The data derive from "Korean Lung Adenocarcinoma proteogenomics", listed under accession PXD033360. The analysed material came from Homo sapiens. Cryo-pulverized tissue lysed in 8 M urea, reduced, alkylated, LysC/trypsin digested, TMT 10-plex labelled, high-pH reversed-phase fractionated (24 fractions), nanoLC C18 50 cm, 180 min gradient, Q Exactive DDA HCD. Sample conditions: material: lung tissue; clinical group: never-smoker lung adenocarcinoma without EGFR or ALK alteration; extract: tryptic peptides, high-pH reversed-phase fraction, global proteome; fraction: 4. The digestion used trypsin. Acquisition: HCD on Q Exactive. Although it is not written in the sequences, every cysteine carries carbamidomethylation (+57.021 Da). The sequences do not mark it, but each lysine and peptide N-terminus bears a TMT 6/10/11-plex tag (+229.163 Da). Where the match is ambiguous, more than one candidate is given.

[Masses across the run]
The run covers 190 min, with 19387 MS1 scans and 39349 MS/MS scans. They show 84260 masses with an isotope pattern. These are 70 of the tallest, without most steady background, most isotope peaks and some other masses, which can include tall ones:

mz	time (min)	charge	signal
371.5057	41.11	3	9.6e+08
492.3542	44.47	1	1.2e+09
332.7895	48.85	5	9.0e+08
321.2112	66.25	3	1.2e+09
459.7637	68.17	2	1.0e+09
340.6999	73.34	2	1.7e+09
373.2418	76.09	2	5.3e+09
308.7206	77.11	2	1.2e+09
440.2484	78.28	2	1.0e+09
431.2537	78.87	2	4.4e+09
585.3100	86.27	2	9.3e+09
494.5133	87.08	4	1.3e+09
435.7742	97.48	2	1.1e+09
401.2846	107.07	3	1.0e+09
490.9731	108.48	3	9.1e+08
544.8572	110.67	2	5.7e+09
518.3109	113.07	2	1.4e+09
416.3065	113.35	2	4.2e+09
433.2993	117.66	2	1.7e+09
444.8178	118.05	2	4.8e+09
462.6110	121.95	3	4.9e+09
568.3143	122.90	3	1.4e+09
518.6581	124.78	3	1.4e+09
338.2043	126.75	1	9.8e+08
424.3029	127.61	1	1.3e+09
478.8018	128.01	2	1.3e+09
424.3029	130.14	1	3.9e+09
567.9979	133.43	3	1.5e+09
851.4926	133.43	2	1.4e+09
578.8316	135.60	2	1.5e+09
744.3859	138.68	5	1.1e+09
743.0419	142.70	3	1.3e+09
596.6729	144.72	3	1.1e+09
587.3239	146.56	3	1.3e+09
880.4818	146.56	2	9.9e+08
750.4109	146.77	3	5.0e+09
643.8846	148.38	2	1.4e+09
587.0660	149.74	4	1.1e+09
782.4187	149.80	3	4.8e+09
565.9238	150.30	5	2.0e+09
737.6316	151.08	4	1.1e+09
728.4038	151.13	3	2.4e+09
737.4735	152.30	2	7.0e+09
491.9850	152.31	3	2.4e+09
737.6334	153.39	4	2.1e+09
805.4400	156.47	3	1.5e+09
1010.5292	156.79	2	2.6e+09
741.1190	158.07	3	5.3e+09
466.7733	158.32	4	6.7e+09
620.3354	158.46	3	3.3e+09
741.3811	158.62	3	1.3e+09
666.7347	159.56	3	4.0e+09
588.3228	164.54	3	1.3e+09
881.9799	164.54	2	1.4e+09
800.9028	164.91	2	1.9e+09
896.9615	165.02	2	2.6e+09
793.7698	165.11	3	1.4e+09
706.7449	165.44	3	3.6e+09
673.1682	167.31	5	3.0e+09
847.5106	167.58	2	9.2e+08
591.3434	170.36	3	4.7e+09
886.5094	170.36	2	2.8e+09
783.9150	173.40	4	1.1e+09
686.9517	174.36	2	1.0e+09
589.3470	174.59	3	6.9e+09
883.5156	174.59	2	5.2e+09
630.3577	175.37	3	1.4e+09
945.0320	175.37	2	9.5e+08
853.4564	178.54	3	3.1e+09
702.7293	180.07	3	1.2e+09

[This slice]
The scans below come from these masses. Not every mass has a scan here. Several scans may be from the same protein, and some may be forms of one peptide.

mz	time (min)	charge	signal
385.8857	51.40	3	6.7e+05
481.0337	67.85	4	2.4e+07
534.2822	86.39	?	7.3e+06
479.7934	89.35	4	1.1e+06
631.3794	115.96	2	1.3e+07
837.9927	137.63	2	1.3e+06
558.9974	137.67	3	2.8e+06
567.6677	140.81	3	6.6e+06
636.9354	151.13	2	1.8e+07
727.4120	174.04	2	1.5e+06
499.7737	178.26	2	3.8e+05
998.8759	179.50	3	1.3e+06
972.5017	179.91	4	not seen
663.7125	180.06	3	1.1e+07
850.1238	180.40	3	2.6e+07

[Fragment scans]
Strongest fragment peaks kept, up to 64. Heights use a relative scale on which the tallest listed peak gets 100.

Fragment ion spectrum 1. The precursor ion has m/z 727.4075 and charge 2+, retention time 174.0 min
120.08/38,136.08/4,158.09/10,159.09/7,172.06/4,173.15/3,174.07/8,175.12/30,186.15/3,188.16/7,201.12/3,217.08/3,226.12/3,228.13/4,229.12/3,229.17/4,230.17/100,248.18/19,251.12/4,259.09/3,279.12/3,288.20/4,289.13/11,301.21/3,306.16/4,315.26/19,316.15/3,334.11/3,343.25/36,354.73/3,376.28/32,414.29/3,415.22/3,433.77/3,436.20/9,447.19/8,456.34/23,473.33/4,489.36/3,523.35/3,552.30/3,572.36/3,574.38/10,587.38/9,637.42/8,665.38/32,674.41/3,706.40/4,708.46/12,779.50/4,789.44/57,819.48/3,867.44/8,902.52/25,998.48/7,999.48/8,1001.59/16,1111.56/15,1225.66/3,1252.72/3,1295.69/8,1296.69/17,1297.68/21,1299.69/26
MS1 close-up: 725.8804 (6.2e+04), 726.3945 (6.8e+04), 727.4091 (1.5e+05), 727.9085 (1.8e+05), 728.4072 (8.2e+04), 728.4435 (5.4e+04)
First choice: LLMSDIVFMR
Conf.: secure
Also possible: none close
Protein: Ribosome biogenesis protein BMS1 homolog (BMS1, Q14692)
Identified fragments:
y1 175.12
y2 306.16
y4 552.30
y5 665.38
y7 867.44
y8 998.48
y9 1111.56
b1 343.25
b2 456.34
b3 587.38
b4 674.41
b5 789.44
b6 902.52
b7 1001.59
y1-NH3 158.09
y2-NH3 289.13
y3-NH3 436.20
a1 315.26
int(DI-CO) 201.12
int(DI) 229.12
int(FM-CO) 251.12
int(FM) 279.12
int(SDI) 316.15
int(MSD) 334.11
int(SDIV) 415.22
int(LMSD) 447.19
F immonium 120.08
cleaved tag 230.17
y8+i 999.48

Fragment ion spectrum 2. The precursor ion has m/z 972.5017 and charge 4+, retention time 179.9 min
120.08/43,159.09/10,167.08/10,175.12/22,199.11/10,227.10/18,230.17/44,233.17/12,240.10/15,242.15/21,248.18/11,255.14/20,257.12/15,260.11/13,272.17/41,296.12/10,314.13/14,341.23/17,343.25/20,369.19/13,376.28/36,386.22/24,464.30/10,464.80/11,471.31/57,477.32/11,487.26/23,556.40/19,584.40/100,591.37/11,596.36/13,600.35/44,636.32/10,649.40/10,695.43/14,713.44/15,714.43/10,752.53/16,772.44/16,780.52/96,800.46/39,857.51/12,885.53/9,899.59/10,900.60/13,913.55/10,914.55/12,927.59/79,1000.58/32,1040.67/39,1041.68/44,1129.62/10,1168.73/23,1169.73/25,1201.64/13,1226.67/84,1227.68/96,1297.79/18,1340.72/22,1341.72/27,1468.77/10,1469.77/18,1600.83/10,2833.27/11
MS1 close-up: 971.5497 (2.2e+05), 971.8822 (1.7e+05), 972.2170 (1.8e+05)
First choice: ENVSILAEDLEGSLASSVAGPNSESMIFETTTK selected as M+2
Conf.: uncertain
Also possible: none close
Protein: Nuclear pore complex protein Nup133 (NUP133, Q8WUM0), if the peptide is right
Identified fragments:
y1 376.28
y2 477.32
b5 772.44
b6 885.53
F immonium 120.08
cleaved tag 230.17

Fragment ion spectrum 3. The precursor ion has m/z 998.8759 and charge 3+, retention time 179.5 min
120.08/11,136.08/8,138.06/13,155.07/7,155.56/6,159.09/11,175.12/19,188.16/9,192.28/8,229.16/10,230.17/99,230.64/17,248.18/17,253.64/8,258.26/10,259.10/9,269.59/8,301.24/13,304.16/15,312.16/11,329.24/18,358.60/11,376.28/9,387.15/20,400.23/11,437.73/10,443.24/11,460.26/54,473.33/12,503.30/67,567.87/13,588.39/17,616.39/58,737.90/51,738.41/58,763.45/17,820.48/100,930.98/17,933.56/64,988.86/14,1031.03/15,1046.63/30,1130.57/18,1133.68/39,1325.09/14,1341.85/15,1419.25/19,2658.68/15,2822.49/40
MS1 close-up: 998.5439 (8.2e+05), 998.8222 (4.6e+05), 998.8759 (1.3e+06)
First choice: VSSLFGILSPSSDLTLSSVLWDRER selected as M+1
Conf.: secure
Also possible: none close
Protein: Nuclear pore complex protein Nup133 (NUP133, Q8WUM0)
Identified fragments:
y1 175.12
y2 304.16
y3 460.26
y3²⁺ 230.64
y6²⁺ 437.73
y12²⁺ 737.90
y16²⁺ 930.98
y18²⁺ 1031.03
b1 329.24
b3 503.30
b4 616.39
b5 763.45
b6 820.48
b7 933.56
b8 1046.63
b9 1133.68
y3-NH3 443.24
y9-NH3 1130.57
a1 301.24
a4 588.39
int(PSSD) 387.15
F immonium 120.08
W immonium 159.09
cleaved tag 230.17
y12²⁺+i 738.41

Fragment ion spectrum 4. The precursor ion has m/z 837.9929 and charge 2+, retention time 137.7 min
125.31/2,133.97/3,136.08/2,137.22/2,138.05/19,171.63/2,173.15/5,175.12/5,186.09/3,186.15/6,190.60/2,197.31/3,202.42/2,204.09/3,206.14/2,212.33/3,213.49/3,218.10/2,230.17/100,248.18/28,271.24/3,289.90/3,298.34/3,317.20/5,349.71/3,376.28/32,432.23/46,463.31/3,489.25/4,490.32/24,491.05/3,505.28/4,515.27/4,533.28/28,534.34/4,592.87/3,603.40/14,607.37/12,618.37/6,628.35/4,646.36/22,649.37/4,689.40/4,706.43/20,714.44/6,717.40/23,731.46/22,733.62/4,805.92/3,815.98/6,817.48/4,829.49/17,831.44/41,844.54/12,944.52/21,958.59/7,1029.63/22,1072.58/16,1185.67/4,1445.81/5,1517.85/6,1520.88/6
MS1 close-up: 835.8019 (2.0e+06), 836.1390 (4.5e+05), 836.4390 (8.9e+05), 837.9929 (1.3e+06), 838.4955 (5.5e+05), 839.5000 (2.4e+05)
First choice: SDTIANIQLNK
Conf.: secure
Also possible: none close
Protein: Phosphatidylinositol 4,5-bisphosphate 3-kinase catalytic subunit delta isoform (PIK3CD, O00329)
Identified fragments:
y1 376.28
y2 490.32
y3 603.40
y4 731.46
y5 844.54
y6 958.59
y7 1029.63
b1 317.20
b2 432.23
b3 533.28
b4 646.36
b5 717.40
b6 831.44
b7 944.52
b8 1072.58
b9 1185.67
y4-NH3 714.44
b3-H2O 515.27
b4-H2O 628.35
a3 505.28
a4 618.37
a5 689.40
p-NH3²⁺ 829.49
int(AN) 186.09
cleaved tag 230.17

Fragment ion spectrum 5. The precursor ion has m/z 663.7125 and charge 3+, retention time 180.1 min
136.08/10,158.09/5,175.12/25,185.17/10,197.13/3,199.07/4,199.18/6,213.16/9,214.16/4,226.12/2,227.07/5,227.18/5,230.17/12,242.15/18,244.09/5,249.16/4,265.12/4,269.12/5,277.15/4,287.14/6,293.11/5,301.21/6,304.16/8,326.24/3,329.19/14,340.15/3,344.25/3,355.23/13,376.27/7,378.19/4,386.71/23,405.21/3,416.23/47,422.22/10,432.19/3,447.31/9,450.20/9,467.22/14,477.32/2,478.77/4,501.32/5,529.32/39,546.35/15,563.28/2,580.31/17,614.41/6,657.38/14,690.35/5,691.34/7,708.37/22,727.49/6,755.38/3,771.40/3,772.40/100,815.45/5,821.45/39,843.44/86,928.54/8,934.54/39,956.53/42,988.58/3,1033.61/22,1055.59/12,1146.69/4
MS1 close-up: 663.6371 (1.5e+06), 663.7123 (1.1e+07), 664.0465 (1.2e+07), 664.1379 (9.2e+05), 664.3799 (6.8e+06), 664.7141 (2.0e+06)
First choice: ADLQDALVILQLYER
Conf.: secure
Also possible: none close
Protein: Plastin-3 (PLS3, P13797)
Identified fragments:
y1 175.12
y2 304.16
y3 467.22
y4 580.31
y5 708.37
y6 821.45
y7 934.54
y8 1033.61
y9 1146.69
b1 301.21
b2 416.23
b3 529.32
b4 657.38
b5 772.40
b6 843.44
b7 956.53
b8 1055.59
y1-NH3 158.09
y2-NH3 287.14
y3-NH3 450.20
y4-NH3 563.28
y5-H2O 690.35
y5-NH3 691.34
b5-NH3 755.38
a3 501.32
a6 815.45
a7 928.54
int(LV-CO) 185.17
int(IL-CO) 199.18
int(LV) 213.16
int(LQ-CO) 214.16
int(IL) 227.18
int(LQ) 242.15
int(QD) 244.09
int(LY-CO) 249.16
int(YE-CO) 265.12
int(LY) 277.15
int(YE) 293.11
int(LVI) 326.24
int(ILQ) 355.23
int(QLY) 405.21
Y immonium 136.08
cleaved tag 230.17

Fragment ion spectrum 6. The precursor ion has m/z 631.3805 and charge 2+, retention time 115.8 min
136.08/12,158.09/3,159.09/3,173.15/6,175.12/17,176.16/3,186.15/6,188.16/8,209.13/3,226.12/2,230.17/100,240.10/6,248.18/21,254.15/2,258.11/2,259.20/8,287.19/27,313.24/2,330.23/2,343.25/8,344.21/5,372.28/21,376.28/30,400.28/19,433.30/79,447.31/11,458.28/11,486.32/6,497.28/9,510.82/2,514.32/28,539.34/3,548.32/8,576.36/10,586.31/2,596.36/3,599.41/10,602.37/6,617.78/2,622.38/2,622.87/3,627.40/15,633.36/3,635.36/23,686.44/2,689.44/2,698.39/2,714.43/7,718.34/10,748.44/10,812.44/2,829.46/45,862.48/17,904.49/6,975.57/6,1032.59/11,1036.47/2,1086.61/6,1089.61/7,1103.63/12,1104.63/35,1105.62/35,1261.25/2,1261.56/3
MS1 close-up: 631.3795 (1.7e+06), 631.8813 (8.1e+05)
First choice: GINLSDGK
Conf.: secure
Also possible: none close
Protein: Collagen alpha-1(V) chain (COL5A1, P20908)
Identified fragments:
y1 376.28
y2 433.30
y3 548.32
y4 635.36
y5 748.44
y6 862.48
y7 975.57
b1 287.19
b2 400.28
b3 514.32
b4 627.40
b5 714.43
b6 829.46
b6-NH3 812.44
a1 259.20
a2 372.28
a3 486.32
a4 599.41
a5 686.44
p-H2O²⁺ 622.38
p-NH3²⁺ 622.87
cleaved tag 230.17

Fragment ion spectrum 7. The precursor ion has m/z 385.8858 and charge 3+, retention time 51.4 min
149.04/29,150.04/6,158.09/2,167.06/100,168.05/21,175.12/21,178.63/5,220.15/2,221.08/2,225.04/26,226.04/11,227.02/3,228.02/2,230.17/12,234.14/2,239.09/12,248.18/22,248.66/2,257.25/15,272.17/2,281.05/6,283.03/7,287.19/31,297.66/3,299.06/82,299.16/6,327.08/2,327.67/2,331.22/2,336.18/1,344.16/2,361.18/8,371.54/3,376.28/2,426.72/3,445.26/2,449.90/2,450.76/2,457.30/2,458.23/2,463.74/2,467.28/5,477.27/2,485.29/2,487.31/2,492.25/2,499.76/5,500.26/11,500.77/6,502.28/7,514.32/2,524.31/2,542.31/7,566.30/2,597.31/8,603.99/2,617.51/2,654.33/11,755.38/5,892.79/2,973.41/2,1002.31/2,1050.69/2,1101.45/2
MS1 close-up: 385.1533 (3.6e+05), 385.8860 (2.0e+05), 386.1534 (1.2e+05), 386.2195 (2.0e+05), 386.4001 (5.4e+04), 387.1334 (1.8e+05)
First choice: GPTGPRGER
Conf.: probable
Also possible: none close
Protein: Collagen alpha-1(V) chain (COL5A1, P20908)
Identified fragments:
y1 175.12
y3 361.18
y6²⁺ 336.18
b1 287.19
b3 485.29
b4 542.31
y1-NH3 158.09
y3-NH3 344.16
y4-NH3 500.26
y5-NH3 597.31
y5-NH3²⁺ 299.16
y6-NH3 654.33
y6-NH3²⁺ 327.67
y7-NH3 755.38
y8-NH3²⁺ 426.72
b3-H2O 467.28
b4-H2O 524.31
a3 457.30
a4 514.32
int(PTGPRG) 566.30
cleaved tag 230.17

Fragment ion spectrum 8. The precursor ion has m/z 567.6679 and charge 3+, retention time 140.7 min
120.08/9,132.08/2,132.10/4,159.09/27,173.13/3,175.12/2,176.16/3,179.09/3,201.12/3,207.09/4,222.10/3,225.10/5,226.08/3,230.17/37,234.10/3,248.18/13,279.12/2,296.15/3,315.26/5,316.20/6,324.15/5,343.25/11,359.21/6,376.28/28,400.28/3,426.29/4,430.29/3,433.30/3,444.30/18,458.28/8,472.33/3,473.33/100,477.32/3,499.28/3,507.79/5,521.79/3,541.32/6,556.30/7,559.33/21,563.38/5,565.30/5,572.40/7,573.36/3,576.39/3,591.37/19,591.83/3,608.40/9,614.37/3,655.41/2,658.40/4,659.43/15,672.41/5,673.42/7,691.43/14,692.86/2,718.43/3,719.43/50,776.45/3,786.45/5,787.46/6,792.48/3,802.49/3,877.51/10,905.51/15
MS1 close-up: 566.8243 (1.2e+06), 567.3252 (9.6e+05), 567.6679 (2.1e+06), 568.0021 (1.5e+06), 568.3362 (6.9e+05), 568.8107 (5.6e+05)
First choice: LTFQWHSVPK
Conf.: secure
Also possible: none close
Protein: Polypeptide N-acetylgalactosaminyltransferase 4 (GALNT4, Q8N4A0)
Identified fragments:
y1 376.28
y2 473.33
y3 572.40
y4 659.43
b1 343.25
b2 444.30
b3 591.37
b4 719.43
b5 905.51
b6²⁺ 521.79
b7²⁺ 565.30
b2-H2O 426.29
b3-H2O 573.36
b7-H2O²⁺ 556.30
a1 315.26
a3 563.38
a4 691.43
a5 877.51
int(HS-H2O) 207.09
int(HS) 225.10
int(WH-CO) 296.15
int(WH) 324.15
F immonium 120.08
W immonium 159.09
cleaved tag 230.17

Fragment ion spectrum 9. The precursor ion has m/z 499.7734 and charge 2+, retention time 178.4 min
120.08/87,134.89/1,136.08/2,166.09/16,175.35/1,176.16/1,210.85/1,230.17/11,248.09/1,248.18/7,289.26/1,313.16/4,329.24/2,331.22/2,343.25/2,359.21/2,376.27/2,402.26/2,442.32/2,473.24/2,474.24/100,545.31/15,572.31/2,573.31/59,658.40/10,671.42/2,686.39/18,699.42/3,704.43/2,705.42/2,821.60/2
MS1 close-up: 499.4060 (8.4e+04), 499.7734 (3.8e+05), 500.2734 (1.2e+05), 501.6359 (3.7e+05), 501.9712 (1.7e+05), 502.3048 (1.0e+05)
First choice: no peptide assigned

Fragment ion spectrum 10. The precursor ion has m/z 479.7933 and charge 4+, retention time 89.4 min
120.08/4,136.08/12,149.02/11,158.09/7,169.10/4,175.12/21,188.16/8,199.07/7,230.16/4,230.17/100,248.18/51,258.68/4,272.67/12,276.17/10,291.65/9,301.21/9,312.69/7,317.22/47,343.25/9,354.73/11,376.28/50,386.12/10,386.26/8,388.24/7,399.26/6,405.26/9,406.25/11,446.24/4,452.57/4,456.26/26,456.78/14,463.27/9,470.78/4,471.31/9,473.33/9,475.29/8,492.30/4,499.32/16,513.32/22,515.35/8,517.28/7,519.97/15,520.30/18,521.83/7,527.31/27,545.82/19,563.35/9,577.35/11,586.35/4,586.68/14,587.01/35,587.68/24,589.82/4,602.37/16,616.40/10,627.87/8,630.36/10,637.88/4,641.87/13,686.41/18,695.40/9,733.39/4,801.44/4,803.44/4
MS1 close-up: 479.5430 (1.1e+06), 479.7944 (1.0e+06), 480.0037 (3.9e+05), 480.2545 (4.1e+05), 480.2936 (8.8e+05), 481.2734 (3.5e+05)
First choice: ASRPALSLQETRK selected as M+1
Conf.: secure
Also possible: none close
Protein: Mitogen-activated protein kinase kinase kinase 2 (MAP3K2, Q9Y2U5)
Identified fragments:
y1 376.28
y3²⁺ 317.22
y7²⁺ 545.82
y8²⁺ 602.37
y9²⁺ 637.88
y10²⁺ 686.41
b1 301.21
b2 388.24
b3²⁺ 272.67
b7²⁺ 456.78
b8²⁺ 513.32
b9²⁺ 577.35
b10²⁺ 641.87
y2-NH3 515.35
y3-NH3 616.40
b3-NH3 527.31
b4-NH3²⁺ 312.69
b5-NH3 695.40
cleaved tag 230.17

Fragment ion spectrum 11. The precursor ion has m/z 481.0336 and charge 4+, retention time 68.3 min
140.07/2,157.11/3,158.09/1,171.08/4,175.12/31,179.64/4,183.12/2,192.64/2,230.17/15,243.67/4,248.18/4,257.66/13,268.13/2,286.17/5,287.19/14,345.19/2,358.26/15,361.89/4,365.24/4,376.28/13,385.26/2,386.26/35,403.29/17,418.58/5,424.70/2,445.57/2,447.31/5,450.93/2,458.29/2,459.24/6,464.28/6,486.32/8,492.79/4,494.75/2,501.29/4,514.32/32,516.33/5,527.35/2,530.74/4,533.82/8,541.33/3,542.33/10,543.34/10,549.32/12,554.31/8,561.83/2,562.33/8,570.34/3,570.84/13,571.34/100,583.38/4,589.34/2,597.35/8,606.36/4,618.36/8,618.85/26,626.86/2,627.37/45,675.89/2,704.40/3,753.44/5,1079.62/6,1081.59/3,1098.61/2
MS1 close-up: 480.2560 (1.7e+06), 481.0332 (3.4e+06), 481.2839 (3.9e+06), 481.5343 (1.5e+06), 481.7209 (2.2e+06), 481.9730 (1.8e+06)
First choice: GVQGPP(ox)GPAGKP(ox)GRR
Conf.: favoured
Also possible: none close
Protein: Collagen alpha-1(V) chain (COL5A1, P20908), if the peptide is right
Identified fragments:
y1 175.12
y4 501.29
y6²⁺ 458.29
y8²⁺ 542.33
y8³⁺ 361.89
y9²⁺ 570.84
y10²⁺ 627.37
y10³⁺ 418.58
y11²⁺ 675.89
y11³⁺ 450.93
y12²⁺ 704.40
b1 287.19
b2 386.26
b3 514.32
b4 571.34
y1-H2O 157.11
y1-NH3 158.09
y8-NH3²⁺ 533.82
y9-NH3²⁺ 562.33
y10-NH3²⁺ 618.85
b4-NH3 554.31
a2 358.26
a3 486.32
a4 543.34
int(P(ox)G) 171.08
int(GPP(ox)) 268.13
int(PAGK) 583.38
int(P(ox)GPAGK) 753.44
cleaved tag 230.17

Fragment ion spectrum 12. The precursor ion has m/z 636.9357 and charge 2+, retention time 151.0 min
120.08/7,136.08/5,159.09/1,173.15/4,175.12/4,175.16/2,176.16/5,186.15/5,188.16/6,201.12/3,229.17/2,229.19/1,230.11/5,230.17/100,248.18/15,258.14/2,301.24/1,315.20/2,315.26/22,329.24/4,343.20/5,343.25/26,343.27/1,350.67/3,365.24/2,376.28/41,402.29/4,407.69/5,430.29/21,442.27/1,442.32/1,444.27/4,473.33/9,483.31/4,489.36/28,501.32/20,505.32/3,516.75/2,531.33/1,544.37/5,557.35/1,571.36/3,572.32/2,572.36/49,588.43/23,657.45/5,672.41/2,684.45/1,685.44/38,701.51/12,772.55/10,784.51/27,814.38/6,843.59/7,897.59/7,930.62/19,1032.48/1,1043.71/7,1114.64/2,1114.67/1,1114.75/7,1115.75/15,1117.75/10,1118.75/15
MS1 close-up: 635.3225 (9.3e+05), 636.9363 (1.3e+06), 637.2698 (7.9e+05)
First choice: LSAAIVLK
Conf.: secure
Also possible: none close
Protein: Nuclear pore complex protein Nup133 (NUP133, Q8WUM0)
Identified fragments:
y1 376.28
y2 489.36
y3 588.43
y4 701.51
y5 772.55
y6 843.59
y7 930.62
b1 343.25
b2 430.29
b3 501.32
b4 572.36
b5 685.44
b6 784.51
b7 897.59
b3-H2O 483.31
a1 315.26
a2 402.29
a3 473.33
a4 544.37
a5 657.45
int(SAA) 230.11
int(SAAI) 343.20
cleaved tag 230.17

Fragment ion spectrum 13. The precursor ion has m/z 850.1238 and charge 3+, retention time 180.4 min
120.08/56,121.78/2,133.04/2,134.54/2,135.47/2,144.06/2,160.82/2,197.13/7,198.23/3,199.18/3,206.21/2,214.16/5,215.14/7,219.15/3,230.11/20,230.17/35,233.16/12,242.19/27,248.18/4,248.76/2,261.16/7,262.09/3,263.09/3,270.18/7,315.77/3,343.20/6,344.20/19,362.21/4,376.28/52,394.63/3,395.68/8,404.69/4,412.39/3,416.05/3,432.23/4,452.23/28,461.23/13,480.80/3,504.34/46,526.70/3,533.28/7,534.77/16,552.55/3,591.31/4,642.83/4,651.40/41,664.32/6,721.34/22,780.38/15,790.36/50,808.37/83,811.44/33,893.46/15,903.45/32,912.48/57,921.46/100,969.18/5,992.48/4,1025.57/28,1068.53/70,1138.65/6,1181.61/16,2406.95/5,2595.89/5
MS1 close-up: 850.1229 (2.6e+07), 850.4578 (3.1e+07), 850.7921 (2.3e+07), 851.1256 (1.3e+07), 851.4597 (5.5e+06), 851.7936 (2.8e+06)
First choice: DSTMGSIFITQLITCFQK
Conf.: secure
Also possible: none close
Protein: Caspase-4 (CASP4, P49662)
Identified fragments:
y1 376.28
y2 504.34
y3 651.40
y4 811.44
y5 912.48
y6 1025.57
y7 1138.65
b2 432.23
b3 533.28
b4 664.32
b5 721.34
b6 808.37
b7 921.46
b8 1068.53
b9 1181.61
b6-H2O 790.36
b7-H2O 903.45
a6 780.38
a7 893.46
int(IT-H2O) 197.13
int(IT) 215.14
int(TQ) 230.11
int(IF-CO) 233.16
int(IF) 261.16
int(TC) 262.09
int(ITQ) 343.20
int(FIT-H2O) 344.20
int(FIT) 362.21
F immonium 120.08
C(cam) immonium 133.04
cleaved tag 230.17

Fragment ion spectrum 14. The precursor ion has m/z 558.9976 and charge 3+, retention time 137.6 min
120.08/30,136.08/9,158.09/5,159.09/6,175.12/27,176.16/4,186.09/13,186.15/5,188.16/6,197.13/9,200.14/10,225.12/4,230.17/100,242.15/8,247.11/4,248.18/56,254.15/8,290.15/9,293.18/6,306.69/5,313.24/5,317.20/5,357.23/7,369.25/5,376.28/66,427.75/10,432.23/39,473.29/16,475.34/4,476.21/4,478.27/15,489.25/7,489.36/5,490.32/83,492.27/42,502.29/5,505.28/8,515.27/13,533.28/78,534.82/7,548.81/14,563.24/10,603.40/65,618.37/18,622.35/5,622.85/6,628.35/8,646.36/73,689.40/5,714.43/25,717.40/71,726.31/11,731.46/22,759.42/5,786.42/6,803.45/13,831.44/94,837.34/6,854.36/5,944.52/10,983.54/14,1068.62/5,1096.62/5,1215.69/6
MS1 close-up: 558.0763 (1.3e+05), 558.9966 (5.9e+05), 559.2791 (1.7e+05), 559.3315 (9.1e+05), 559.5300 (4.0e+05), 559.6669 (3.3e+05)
Same neutral mass as scan 4, at another charge and at about the same time. Recurring here: that scan's b4, b5, b6, b7, y1, y2, y3 and y4.
First choice: SDTIANIQLNK
Conf.: secure
Also possible: none close
Protein: Phosphatidylinositol 4,5-bisphosphate 3-kinase catalytic subunit delta isoform (PIK3CD, O00329)
Identified fragments:
y1 376.28
y2 490.32
y3 603.40
y4 731.46
b1 317.20
b2 432.23
b3 533.28
b4 646.36
b5 717.40
b6 831.44
b7 944.52
y2-NH3 473.29
y4-NH3 714.43
b3-H2O 515.27
b4-H2O 628.35
a3 505.28
a4 618.37
a5 689.40
a6 803.45
int(AN-CO) 158.09
int(AN) 186.09
int(IQ) 242.15
cleaved tag 230.17

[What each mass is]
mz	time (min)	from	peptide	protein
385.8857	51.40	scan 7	GPTGPRGER	COL5A1
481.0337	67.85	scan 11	GVQGPP(ox)GPAGKP(ox)GRR (uncertain)	COL5A1, if the peptide is right
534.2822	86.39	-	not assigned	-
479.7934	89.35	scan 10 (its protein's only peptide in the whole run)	ASRPALSLQETRK selected as M+1	MAP3K2 (rests on one peptide)
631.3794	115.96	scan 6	GINLSDGK	COL5A1
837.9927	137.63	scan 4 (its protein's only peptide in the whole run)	SDTIANIQLNK	PIK3CD (rests on one peptide)
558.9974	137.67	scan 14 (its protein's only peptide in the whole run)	SDTIANIQLNK	PIK3CD (rests on one peptide)
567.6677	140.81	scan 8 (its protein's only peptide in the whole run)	LTFQWHSVPK	GALNT4 (rests on one peptide)
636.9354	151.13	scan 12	LSAAIVLK	NUP133
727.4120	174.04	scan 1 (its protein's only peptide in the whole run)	LLMSDIVFMR	BMS1 (rests on one peptide)
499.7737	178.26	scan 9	not assigned	-
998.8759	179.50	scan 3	VSSLFGILSPSSDLTLSSVLWDRER selected as M+1	NUP133
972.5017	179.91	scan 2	ENVSILAEDLEGSLASSVAGPNSESMIFETTTK selected as M+2 (uncertain)	NUP133, if the peptide is right
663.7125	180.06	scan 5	ADLQDALVILQLYER	PLS3
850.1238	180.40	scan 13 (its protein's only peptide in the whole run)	DSTMGSIFITQLITCFQK	CASP4 (rests on one peptide)

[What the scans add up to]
- Scans 3 and 12: 2 peptides of Nuclear pore complex protein Nup133 (NUP133, Q8WUM0). These scans cover residues 259-283 and 647-654 of its 1156 residues. Scan 2 may belong here too.
- Scans 6 and 7: 2 peptides of Collagen alpha-1(V) chain (COL5A1, P20908). These scans cover residues 157-164 and 913-921 of its 1838 residues. Scan 11 may belong here too.